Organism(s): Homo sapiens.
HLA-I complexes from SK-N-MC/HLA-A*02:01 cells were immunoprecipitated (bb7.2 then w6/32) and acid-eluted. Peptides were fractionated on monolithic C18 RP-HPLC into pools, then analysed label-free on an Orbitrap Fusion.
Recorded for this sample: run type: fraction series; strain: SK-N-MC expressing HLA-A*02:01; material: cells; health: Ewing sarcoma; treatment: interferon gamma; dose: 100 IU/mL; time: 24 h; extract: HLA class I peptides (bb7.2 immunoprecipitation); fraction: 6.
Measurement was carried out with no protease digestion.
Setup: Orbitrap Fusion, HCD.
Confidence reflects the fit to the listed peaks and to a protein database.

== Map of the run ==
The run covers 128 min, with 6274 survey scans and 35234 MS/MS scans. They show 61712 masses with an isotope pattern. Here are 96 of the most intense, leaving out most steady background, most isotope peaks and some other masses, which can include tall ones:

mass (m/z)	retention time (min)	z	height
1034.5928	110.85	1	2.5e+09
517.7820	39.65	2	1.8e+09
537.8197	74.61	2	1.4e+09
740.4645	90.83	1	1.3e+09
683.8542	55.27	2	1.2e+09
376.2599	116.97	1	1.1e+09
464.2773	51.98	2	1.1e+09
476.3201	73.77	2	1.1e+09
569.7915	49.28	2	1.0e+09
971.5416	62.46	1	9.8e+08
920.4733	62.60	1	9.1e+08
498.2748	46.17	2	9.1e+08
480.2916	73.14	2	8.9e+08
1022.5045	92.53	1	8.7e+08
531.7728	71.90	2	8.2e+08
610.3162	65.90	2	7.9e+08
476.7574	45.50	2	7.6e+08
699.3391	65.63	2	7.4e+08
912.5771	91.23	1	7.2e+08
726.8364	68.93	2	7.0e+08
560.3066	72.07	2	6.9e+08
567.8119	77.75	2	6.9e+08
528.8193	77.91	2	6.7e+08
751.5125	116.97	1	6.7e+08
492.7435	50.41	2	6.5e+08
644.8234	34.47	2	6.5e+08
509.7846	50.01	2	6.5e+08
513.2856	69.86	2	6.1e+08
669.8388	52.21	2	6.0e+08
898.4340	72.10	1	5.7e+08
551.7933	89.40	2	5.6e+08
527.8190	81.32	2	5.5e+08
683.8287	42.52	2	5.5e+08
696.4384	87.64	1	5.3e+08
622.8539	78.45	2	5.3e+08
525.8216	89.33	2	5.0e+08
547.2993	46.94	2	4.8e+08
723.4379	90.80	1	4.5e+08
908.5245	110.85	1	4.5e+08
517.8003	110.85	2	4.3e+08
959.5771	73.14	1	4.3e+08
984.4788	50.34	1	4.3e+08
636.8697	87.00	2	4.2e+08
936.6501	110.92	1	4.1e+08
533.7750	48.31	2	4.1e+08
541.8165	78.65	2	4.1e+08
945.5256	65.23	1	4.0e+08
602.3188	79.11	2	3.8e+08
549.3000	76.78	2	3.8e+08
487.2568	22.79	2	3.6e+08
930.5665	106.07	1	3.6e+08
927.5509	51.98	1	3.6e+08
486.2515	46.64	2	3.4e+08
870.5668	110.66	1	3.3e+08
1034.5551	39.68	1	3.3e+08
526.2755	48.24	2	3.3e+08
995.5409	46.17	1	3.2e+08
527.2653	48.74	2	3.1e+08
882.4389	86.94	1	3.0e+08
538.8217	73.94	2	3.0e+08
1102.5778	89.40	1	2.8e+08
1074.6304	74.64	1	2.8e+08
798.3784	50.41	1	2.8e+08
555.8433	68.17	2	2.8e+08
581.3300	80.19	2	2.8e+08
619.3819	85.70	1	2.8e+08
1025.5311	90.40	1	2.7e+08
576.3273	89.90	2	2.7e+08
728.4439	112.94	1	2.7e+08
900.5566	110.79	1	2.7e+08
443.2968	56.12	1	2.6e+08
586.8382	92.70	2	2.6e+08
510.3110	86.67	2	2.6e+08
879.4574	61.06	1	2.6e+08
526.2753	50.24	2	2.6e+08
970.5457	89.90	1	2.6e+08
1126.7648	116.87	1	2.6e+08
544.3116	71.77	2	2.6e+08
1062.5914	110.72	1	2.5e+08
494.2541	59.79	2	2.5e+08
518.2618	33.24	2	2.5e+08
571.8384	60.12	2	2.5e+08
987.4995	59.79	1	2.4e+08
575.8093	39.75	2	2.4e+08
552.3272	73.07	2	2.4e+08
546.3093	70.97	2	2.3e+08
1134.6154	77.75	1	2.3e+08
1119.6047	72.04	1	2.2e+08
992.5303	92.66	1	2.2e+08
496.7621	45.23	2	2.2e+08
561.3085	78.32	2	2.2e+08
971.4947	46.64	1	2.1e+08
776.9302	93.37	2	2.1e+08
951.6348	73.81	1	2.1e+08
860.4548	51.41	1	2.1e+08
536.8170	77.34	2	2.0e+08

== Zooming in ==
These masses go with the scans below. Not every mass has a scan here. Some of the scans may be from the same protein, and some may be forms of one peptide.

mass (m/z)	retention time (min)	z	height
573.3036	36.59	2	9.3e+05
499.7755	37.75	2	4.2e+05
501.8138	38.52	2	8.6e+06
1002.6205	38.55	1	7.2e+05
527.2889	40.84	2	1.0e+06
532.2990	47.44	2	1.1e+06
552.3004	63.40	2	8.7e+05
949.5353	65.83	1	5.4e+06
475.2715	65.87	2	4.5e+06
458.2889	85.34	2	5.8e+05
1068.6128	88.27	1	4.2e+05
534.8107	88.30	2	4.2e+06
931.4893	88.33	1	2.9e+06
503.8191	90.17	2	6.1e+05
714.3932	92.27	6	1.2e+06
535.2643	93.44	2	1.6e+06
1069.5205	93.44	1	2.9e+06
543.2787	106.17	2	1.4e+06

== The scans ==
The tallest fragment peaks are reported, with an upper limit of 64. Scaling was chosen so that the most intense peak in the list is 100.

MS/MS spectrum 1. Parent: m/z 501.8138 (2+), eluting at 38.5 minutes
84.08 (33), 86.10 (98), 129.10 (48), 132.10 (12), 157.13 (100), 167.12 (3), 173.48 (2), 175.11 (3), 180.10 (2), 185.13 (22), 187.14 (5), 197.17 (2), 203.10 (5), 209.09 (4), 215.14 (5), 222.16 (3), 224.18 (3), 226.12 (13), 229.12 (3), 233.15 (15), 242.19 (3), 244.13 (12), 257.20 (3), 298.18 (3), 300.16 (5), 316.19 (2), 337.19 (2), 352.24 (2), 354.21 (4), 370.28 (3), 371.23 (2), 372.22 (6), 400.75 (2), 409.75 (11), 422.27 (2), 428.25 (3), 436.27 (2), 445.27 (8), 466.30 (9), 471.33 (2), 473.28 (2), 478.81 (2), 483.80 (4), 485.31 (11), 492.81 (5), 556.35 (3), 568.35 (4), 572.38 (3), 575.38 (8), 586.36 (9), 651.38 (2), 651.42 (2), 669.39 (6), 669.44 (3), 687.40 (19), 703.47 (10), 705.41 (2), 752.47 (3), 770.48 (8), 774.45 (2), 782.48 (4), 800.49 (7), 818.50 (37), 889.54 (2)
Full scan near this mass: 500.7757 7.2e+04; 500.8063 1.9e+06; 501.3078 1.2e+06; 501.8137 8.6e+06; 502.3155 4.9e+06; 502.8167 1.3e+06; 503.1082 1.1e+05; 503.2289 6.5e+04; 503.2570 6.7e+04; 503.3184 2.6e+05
Annotation:
a2: 157.13
imm(L/I): 86.10
y7: 818.50
imm(K-NH3): 84.08
b2: 185.13
y2: 233.15
int. DK: 244.13
y1: 132.10
y7++: 409.75
int. IDKK: 485.31
y6: 703.47
y8++: 466.30
y5: 575.38
b7: 770.48
y7-H2O: 800.49
int. DKK: 372.22
precursor-H2O++: 492.81
y2-H2O: 215.14
int. TT: 203.10
b3: 300.16
b2-H2O: 167.12
b5: 556.35
int. TT-CO: 175.11
int. KL: 242.19
int. KK: 257.20
b6: 669.44
int. KKL: 370.28
b7-H2O: 752.47
b4: 428.25
int. ID: 229.12
y6++: 352.24
int. KKLT: 471.33
b8++: 436.27
y7-H2O++: 400.75
b6-H2O: 651.42
y3-H2O: 316.19
Matches: {"AIDKKLTTL": 0.99}

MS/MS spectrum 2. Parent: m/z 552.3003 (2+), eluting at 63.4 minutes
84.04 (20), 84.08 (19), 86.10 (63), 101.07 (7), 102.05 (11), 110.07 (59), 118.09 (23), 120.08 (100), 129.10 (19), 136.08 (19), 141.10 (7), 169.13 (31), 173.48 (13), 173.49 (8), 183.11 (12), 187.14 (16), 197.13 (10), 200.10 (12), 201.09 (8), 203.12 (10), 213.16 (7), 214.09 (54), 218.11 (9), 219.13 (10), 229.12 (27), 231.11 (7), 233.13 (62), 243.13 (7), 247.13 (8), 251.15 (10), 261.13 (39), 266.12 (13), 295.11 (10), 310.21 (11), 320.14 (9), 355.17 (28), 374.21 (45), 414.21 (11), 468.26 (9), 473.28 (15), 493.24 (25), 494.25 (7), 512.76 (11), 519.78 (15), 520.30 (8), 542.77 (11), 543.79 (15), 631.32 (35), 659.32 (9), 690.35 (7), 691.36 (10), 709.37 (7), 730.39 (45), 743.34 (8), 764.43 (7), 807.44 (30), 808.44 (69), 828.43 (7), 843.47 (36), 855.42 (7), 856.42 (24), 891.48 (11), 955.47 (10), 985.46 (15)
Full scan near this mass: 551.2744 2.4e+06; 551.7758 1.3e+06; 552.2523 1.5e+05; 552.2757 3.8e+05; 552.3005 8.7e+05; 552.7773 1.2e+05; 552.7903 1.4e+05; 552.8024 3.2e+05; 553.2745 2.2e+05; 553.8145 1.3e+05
Annotation:
imm(L/I): 86.10
a2: 233.13
imm(H): 110.07
y6: 730.39
b3: 374.21
b2: 261.13
y7: 843.47
y5: 631.32
y3: 355.17
imm(Q-NH3): 84.04
imm(Y): 136.08
precursor-NH3++: 543.79
b4: 473.28
y2-H2O: 200.10
int. YLH: 414.21
b3-CH4SO: 310.21
b2-CH4SO: 197.13
y2: 218.11
y4: 468.26
precursor-CH4SO++: 520.30
y2-NH3: 201.09
imm(Q): 101.07
Matches: {"M(ox)LLVYLHQA": 0.99}

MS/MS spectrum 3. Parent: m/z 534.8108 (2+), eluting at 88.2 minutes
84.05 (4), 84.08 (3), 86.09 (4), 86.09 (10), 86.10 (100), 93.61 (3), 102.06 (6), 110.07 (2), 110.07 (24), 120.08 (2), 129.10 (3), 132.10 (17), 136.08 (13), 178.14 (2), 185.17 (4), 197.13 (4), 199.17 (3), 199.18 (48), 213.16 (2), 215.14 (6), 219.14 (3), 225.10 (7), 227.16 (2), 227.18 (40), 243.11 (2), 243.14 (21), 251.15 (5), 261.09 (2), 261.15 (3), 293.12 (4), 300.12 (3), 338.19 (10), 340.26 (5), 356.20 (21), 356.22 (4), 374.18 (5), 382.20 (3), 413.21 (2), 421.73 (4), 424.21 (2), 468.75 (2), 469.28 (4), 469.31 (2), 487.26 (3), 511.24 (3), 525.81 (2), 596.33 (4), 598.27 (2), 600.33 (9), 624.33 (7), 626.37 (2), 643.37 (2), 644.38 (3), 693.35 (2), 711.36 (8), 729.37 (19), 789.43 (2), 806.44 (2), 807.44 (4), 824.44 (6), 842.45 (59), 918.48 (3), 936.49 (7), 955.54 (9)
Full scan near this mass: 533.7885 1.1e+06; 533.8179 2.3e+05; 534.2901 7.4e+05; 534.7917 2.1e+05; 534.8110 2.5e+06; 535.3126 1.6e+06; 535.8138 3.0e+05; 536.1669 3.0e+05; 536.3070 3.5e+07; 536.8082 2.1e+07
Annotation:
imm(L/I): 86.10
y7: 842.45
a2: 199.18
b2: 227.18
imm(H): 110.07
int. LE: 243.14
y3: 356.20
y6: 729.37
y1: 132.10
y3-H2O: 338.19
y8: 955.54
y5: 600.33
y6-H2O: 711.36
int. HS: 225.10
int. LE-CO: 215.14
imm(E): 102.06
y7-H2O: 824.44
b3: 340.26
int. IH: 251.15
int. LEM: 374.18
y7++: 421.73
imm(E-H2O): 84.05
y4: 469.28
int. LLE: 356.22
y2: 219.14
int. EMIH: 511.24
int. MIH: 382.20
int. LLEM: 487.26
b4: 469.31
precursor-H2O++: 525.81
int. EM: 261.09
Matches: {"ILLEMIHSI": 0.99}

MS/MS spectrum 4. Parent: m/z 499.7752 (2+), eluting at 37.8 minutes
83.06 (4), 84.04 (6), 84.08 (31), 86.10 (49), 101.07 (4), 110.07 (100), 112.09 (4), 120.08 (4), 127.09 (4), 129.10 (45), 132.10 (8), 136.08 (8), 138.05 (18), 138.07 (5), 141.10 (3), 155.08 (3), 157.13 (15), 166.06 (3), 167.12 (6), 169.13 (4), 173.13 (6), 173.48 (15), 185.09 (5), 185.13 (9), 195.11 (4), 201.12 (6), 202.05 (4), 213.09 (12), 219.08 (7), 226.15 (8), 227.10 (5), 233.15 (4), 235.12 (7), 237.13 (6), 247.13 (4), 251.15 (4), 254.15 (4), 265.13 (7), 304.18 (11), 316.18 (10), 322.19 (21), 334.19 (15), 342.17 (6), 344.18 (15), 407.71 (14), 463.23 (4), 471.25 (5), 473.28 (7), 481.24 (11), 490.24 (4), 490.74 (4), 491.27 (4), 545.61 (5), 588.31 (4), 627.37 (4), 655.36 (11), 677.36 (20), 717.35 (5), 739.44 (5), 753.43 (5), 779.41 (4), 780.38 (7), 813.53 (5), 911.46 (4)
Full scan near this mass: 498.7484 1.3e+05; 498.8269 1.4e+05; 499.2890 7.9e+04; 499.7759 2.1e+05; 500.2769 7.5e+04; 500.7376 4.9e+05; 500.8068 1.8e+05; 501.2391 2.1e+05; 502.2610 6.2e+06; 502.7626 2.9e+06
Annotation:
imm(H): 110.07
imm(L/I): 86.10
b3: 322.19
y6: 677.36
int. HPV: 334.19
a2: 157.13
y3: 344.18
y7++: 407.71
int. PD: 213.09
y4: 481.24
b6: 655.36
b3-H2O: 304.18
b2: 185.13
y1: 132.10
int. HP: 235.12
int. VH: 237.13
b2-H2O: 167.12
int. PD-CO: 185.09
int. HPVH: 471.25
int. LH: 251.15
y2: 247.13
a6: 627.37
y4-H2O: 463.23
Matches: {"ALHPVHPDI": 0.99}

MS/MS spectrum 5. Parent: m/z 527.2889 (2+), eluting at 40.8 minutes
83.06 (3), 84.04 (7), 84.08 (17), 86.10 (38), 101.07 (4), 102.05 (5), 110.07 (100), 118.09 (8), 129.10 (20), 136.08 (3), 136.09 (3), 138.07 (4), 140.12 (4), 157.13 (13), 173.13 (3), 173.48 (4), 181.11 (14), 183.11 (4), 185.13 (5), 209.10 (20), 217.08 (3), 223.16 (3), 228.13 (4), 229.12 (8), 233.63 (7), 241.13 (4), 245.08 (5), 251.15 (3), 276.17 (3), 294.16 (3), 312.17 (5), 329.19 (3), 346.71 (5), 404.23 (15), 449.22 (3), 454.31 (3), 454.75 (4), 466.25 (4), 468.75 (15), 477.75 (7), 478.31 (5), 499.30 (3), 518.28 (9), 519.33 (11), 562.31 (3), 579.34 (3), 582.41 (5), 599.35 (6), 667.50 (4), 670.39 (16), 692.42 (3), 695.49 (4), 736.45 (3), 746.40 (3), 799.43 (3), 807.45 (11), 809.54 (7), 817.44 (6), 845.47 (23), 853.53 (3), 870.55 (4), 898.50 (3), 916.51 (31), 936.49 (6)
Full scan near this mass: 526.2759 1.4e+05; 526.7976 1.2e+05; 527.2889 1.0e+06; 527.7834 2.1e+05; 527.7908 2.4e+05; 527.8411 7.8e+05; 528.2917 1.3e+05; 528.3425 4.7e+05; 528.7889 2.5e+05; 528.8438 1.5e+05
Annotation:
imm(H): 110.07
imm(L/I): 86.10
y8: 916.51
y7: 845.47
b2: 209.10
b8++: 468.75
b7++: 404.23
a2: 181.11
b7: 807.45
precursor-H2O++: 518.28
y2-H2O: 229.12
y1: 118.09
imm(E-H2O): 84.04
b4++: 233.63
b8: 936.49
b6++: 346.71
int. DE: 245.08
imm(E): 102.05
b4: 466.25
b5-NH3: 562.31
int. DE-CO: 217.08
b5: 579.34
b6: 692.42
y8-H2O: 898.50
int. ATR: 329.19
b4-NH3: 449.22
Matches: {"HATRIIDEV": 0.99}
Apparently also in the isolation window: ALLRKINQV [z=2] - b2 185.13, b4 454.31, b5 582.41, b6 695.49, b7 809.54, y7 870.55

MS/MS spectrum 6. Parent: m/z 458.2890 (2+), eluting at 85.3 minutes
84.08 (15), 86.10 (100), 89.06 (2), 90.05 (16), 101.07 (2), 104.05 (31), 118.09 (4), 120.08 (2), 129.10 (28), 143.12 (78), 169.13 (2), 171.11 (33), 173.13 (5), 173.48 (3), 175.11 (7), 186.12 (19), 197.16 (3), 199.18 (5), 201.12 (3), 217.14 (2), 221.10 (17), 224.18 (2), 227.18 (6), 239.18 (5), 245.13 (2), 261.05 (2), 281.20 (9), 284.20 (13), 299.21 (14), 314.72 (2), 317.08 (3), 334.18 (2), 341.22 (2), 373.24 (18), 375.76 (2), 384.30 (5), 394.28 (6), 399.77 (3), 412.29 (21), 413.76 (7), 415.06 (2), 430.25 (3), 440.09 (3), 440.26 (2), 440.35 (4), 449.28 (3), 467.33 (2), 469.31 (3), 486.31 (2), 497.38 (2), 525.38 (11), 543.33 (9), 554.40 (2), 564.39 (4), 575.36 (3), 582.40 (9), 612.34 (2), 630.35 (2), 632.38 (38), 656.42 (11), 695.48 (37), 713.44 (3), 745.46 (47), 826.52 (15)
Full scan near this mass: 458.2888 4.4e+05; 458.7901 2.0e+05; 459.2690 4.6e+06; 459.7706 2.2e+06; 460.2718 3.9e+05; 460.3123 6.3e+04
Annotation:
imm(L/I): 86.10
a2: 143.12
y7: 745.46
y6: 632.38
b7: 695.48
b2: 171.11
imm(M): 104.05
int. LLGK: 412.29
int. GK: 186.12
y7++: 373.24
y2: 221.10
y1: 90.05
b8: 826.52
imm(K-NH3): 84.08
int. LGK: 299.21
b3: 284.20
b6: 582.40
b8++: 413.76
int. LL: 227.18
int. LL-CO: 199.18
b6-H2O: 564.39
b5: 469.31
y5: 575.36
precursor-H2O++: 449.28
y3: 334.18
b4: 341.22
int. LM-CO: 217.14
int. LM: 245.13
int. KILM: 486.31
a6: 554.40
Matches: {"GLLGKILMA": 0.99}

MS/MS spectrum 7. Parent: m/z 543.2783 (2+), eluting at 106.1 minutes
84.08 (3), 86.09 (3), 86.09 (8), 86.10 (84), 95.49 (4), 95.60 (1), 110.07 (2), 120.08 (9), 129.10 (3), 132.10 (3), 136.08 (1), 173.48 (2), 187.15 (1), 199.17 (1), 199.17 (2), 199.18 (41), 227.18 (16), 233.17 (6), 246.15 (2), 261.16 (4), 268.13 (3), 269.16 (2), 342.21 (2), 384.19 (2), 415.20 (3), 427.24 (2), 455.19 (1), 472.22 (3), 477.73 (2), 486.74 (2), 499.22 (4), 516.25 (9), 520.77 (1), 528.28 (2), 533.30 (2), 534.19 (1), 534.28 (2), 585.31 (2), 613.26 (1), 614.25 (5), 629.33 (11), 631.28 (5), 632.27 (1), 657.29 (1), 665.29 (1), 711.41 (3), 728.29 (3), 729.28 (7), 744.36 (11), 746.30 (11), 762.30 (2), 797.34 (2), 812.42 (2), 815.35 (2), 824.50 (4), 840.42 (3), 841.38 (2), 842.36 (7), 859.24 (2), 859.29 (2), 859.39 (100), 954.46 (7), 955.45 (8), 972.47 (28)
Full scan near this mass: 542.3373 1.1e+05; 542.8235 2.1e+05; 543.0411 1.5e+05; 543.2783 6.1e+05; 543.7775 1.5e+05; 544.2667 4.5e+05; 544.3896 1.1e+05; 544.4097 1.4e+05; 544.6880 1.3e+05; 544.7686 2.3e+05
Annotation: nothing assigned
Matches: not identified

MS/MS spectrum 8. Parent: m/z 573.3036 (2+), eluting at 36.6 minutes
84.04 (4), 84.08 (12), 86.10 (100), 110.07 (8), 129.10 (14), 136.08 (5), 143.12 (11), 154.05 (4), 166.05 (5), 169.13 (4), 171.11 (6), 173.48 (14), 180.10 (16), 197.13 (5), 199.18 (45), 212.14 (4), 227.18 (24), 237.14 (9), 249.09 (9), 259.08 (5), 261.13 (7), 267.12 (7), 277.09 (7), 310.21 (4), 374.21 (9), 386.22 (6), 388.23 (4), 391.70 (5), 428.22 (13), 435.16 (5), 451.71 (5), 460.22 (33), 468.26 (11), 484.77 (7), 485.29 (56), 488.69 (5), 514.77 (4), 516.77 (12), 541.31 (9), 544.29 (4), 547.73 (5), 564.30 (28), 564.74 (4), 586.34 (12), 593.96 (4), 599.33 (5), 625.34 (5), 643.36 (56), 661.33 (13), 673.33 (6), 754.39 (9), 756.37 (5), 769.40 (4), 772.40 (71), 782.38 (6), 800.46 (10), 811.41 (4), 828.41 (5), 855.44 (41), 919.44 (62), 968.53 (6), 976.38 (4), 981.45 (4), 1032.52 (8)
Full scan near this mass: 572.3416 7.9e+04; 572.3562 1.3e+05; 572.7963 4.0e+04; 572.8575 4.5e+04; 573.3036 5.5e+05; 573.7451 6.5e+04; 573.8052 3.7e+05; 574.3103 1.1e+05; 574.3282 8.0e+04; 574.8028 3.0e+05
Annotation:
imm(L/I): 86.10
y7: 772.40
y8: 919.44
y4: 485.29
y6: 643.36
a2: 199.18
y8-CH4SO: 855.44
y8++: 460.22
precursor-H2O++: 564.30
b2: 227.18
y8-CH4SO++: 428.22
b6: 661.33
y9++: 516.77
y5: 586.34
y4-NH3: 468.26
b3: 374.21
y7-H2O: 754.39
int. M(ox)E-CO: 249.09
precursor-CH4SO++: 541.31
y9: 1032.52
int. M(ox)E: 277.09
int. LM(ox): 261.13
y9-CH4SO++: 484.77
y9-CH4SO: 968.53
int. M(ox)EGT: 435.16
int. M(ox)E-H2O: 259.08
y8-NH3++: 451.71
y6-H2O: 625.34
b9++: 514.77
imm(E-H2O): 84.04
y3: 388.23
b3-CH4SO: 310.21
Matches: {"ILM(ox)EGTPRNV": 0.99}

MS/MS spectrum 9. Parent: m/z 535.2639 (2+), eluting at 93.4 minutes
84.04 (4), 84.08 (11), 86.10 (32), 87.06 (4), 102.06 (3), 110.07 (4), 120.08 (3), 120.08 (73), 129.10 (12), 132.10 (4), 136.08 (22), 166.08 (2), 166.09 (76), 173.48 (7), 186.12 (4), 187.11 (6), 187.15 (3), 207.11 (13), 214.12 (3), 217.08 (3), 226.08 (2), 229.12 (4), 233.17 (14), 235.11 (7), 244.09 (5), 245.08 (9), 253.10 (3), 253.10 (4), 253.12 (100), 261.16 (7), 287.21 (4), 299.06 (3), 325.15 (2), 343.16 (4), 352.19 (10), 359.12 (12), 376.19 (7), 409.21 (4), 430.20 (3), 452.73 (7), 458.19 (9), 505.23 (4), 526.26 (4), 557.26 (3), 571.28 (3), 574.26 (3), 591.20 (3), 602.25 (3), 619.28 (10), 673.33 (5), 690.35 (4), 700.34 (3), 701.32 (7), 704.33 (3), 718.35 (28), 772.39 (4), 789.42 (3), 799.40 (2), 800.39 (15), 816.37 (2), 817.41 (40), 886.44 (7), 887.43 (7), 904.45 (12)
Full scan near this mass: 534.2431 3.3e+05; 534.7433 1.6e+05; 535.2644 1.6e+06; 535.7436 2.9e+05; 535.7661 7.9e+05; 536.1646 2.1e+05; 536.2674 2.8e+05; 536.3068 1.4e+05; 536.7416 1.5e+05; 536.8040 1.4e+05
Annotation:
y2: 253.12
y1: 166.09
imm(F): 120.08
b7: 817.41
imm(L/I): 86.10
b6: 718.35
b7-NH3: 800.39
a2: 233.17
int. DEN: 359.12
b8: 904.45
y3: 352.19
b5: 619.28
int. DE: 245.08
int. DENV: 458.19
y2-H2O: 235.11
b8-NH3: 887.43
b6-NH3: 701.32
b2: 261.16
b3: 376.19
b8-H2O: 886.44
int. VS: 187.11
int. EN: 244.09
imm(E-H2O): 84.04
imm(N): 87.06
int. NV-CO: 186.12
int. LD: 229.12
a6: 690.35
b4: 505.23
int. ENV: 343.16
int. DE-CO: 217.08
int. NV: 214.12
a7: 789.42
b6-H2O: 700.34
b5-NH3: 602.25
imm(E): 102.06
int. ENV-H2O: 325.15
int. EN-H2O: 226.08
b7-H2O: 799.40
Matches: {"FLDENVVSF": 0.99}

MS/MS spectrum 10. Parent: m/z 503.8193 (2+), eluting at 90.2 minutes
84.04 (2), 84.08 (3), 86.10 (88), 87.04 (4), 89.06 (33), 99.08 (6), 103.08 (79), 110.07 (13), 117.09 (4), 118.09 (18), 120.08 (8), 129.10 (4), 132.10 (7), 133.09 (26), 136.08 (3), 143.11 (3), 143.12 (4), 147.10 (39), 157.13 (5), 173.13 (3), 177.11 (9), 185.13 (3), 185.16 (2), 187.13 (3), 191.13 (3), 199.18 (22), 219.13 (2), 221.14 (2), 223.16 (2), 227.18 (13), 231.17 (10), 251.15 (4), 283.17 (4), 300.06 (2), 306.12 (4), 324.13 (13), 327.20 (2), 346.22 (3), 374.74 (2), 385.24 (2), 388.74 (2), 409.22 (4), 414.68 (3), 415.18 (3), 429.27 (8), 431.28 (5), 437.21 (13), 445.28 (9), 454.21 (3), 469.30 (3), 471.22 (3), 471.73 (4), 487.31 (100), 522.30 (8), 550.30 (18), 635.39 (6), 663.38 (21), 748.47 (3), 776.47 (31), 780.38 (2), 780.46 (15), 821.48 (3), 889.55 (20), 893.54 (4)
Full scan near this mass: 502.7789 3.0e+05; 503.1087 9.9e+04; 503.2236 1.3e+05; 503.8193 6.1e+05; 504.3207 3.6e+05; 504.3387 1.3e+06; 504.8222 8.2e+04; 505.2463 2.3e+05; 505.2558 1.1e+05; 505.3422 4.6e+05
Annotation:
imm(L/I): 86.10
b7: 776.47
a2: 199.18
b6: 663.38
b8: 889.55
b5: 550.30
y1: 118.09
y7: 780.46
int. GEH: 324.13
imm(H): 110.07
int. LGEH: 437.21
b2: 227.18
y2: 231.17
b8++: 445.28
a5: 522.30
a6: 635.39
int. GEH-H2O: 306.12
y8: 893.54
a7: 748.47
b7++: 388.74
imm(E-H2O): 84.04
Matches: {"LLGEHLLLV": 0.99}

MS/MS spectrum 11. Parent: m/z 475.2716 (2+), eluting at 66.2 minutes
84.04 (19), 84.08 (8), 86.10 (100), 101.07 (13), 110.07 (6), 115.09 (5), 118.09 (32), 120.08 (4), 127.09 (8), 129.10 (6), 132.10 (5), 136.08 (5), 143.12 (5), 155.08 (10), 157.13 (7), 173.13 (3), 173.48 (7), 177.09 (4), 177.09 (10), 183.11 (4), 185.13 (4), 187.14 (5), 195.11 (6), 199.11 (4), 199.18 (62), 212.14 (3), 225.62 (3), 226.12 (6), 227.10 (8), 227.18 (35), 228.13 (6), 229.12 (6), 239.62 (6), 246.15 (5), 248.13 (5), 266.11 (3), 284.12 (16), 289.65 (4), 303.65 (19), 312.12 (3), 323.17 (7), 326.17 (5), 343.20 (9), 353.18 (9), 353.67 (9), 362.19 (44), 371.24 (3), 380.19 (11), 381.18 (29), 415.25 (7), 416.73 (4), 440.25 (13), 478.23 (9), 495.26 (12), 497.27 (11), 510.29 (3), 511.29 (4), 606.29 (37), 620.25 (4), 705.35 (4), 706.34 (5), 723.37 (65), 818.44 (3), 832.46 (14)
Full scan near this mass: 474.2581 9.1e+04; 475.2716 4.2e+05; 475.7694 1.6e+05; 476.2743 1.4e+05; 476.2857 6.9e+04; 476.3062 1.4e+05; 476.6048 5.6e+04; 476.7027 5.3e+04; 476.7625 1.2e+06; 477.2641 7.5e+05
Annotation:
imm(L/I): 86.10
y7: 723.37
a2: 199.18
int. PEGPPQ: 606.29
b2: 227.18
y1: 118.09
int. PEGP: 381.18
imm(E-H2O): 84.04
int. PEG: 284.12
b8: 832.46
imm(Q): 101.07
y4: 440.25
y5: 497.27
int. GPPQ: 380.19
int. GP: 155.08
int. PEGPP: 478.23
y3: 343.20
int. PE: 227.10
int. GP-CO: 127.09
int. PPQ: 323.17
y2-H2O: 228.13
int. PQ: 226.12
y2-NH3: 229.12
int. PP: 195.11
y2: 246.15
y3-NH3: 326.17
y7-NH3: 706.34
y7-H2O: 705.35
int. PE-CO: 199.11
y8-H2O: 818.44
b5: 510.29
int. PEG-H2O: 266.11
Matches: {"LIPEGPPQV": 0.99}

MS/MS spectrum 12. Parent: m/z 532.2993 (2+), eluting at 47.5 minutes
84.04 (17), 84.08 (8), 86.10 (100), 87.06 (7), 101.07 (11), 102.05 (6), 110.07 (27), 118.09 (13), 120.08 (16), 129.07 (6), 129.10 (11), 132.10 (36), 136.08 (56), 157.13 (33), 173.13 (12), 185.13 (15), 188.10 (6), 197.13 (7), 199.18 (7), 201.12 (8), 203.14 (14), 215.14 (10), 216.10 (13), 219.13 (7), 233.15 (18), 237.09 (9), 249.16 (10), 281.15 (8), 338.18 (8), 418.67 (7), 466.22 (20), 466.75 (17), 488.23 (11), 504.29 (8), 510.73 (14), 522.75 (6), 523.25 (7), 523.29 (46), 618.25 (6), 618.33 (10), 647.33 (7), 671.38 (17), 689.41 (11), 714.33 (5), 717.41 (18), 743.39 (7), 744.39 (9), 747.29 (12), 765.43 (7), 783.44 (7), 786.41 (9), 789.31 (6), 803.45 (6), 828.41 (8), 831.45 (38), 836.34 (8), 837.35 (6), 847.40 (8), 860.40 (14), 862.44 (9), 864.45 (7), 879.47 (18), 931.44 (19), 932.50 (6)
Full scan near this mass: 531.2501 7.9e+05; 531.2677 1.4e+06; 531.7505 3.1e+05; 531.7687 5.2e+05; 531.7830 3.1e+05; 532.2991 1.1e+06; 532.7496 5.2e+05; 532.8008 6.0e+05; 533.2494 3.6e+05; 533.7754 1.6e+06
Annotation:
imm(L/I): 86.10
imm(Y): 136.08
precursor-H2O++: 523.29
b7: 831.45
y1: 132.10
a2: 157.13
y2: 233.15
y7: 879.47
b6: 717.41
b8++: 466.75
b2: 185.13
int. NT: 216.10
a6: 689.41
y2-H2O: 215.14
b5: 618.33
y7-NH3: 862.44
b4: 504.29
imm(N): 87.06
b8: 932.50
int. NT-CO: 188.10
Matches: {"ALYRNVNTL": 0.99}

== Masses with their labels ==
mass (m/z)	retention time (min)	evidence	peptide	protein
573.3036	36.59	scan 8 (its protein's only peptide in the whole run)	ILM(ox)EGTPRNV	SLC30A3 (rests on one peptide)
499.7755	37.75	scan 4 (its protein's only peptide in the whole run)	ALHPVHPDI	PIAS1 (rests on one peptide)
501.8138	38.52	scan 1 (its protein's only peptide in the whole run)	AIDKKLTTL	UBXN7 (rests on one peptide)
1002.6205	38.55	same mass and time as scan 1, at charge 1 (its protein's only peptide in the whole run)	AIDKKLTTL	UBXN7 (rests on one peptide)
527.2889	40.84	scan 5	HATRIIDEV	BAG2
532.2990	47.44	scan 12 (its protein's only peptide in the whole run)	ALYRNVNTL	CDCA2 (rests on one peptide)
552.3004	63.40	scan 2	M(ox)LLVYLHQA	HERPUD2
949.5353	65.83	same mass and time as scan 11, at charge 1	LIPEGPPQV	HERPUD2
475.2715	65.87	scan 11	LIPEGPPQV	HERPUD2
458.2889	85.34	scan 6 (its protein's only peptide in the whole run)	GLLGKILMA	NME7 (rests on one peptide)
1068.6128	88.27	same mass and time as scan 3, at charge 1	ILLEMIHSI	BAG2
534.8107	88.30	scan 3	ILLEMIHSI	BAG2
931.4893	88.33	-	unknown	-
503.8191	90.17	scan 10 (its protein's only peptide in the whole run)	LLGEHLLLV	VWA8 (rests on one peptide)
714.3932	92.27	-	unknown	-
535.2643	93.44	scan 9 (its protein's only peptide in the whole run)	FLDENVVSF	ASNSD1 (rests on one peptide)
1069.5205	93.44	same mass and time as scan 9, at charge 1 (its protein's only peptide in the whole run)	FLDENVVSF	ASNSD1 (rests on one peptide)
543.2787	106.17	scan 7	unknown	-

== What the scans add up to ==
- Scans 2 and 11: 2 peptides of Homocysteine-responsive endoplasmic reticulum-resident ubiquitin-like domain member 2 protein (HERPUD2, Q9BSE4). These scans cover residues 309-317 and 396-404 of its 406 residues.
- Scans 3 and 5: 2 peptides of BAG family molecular chaperone regulator 2 (BAG2, O95816). These scans cover residues 55-63 and 112-120 of its 211 residues.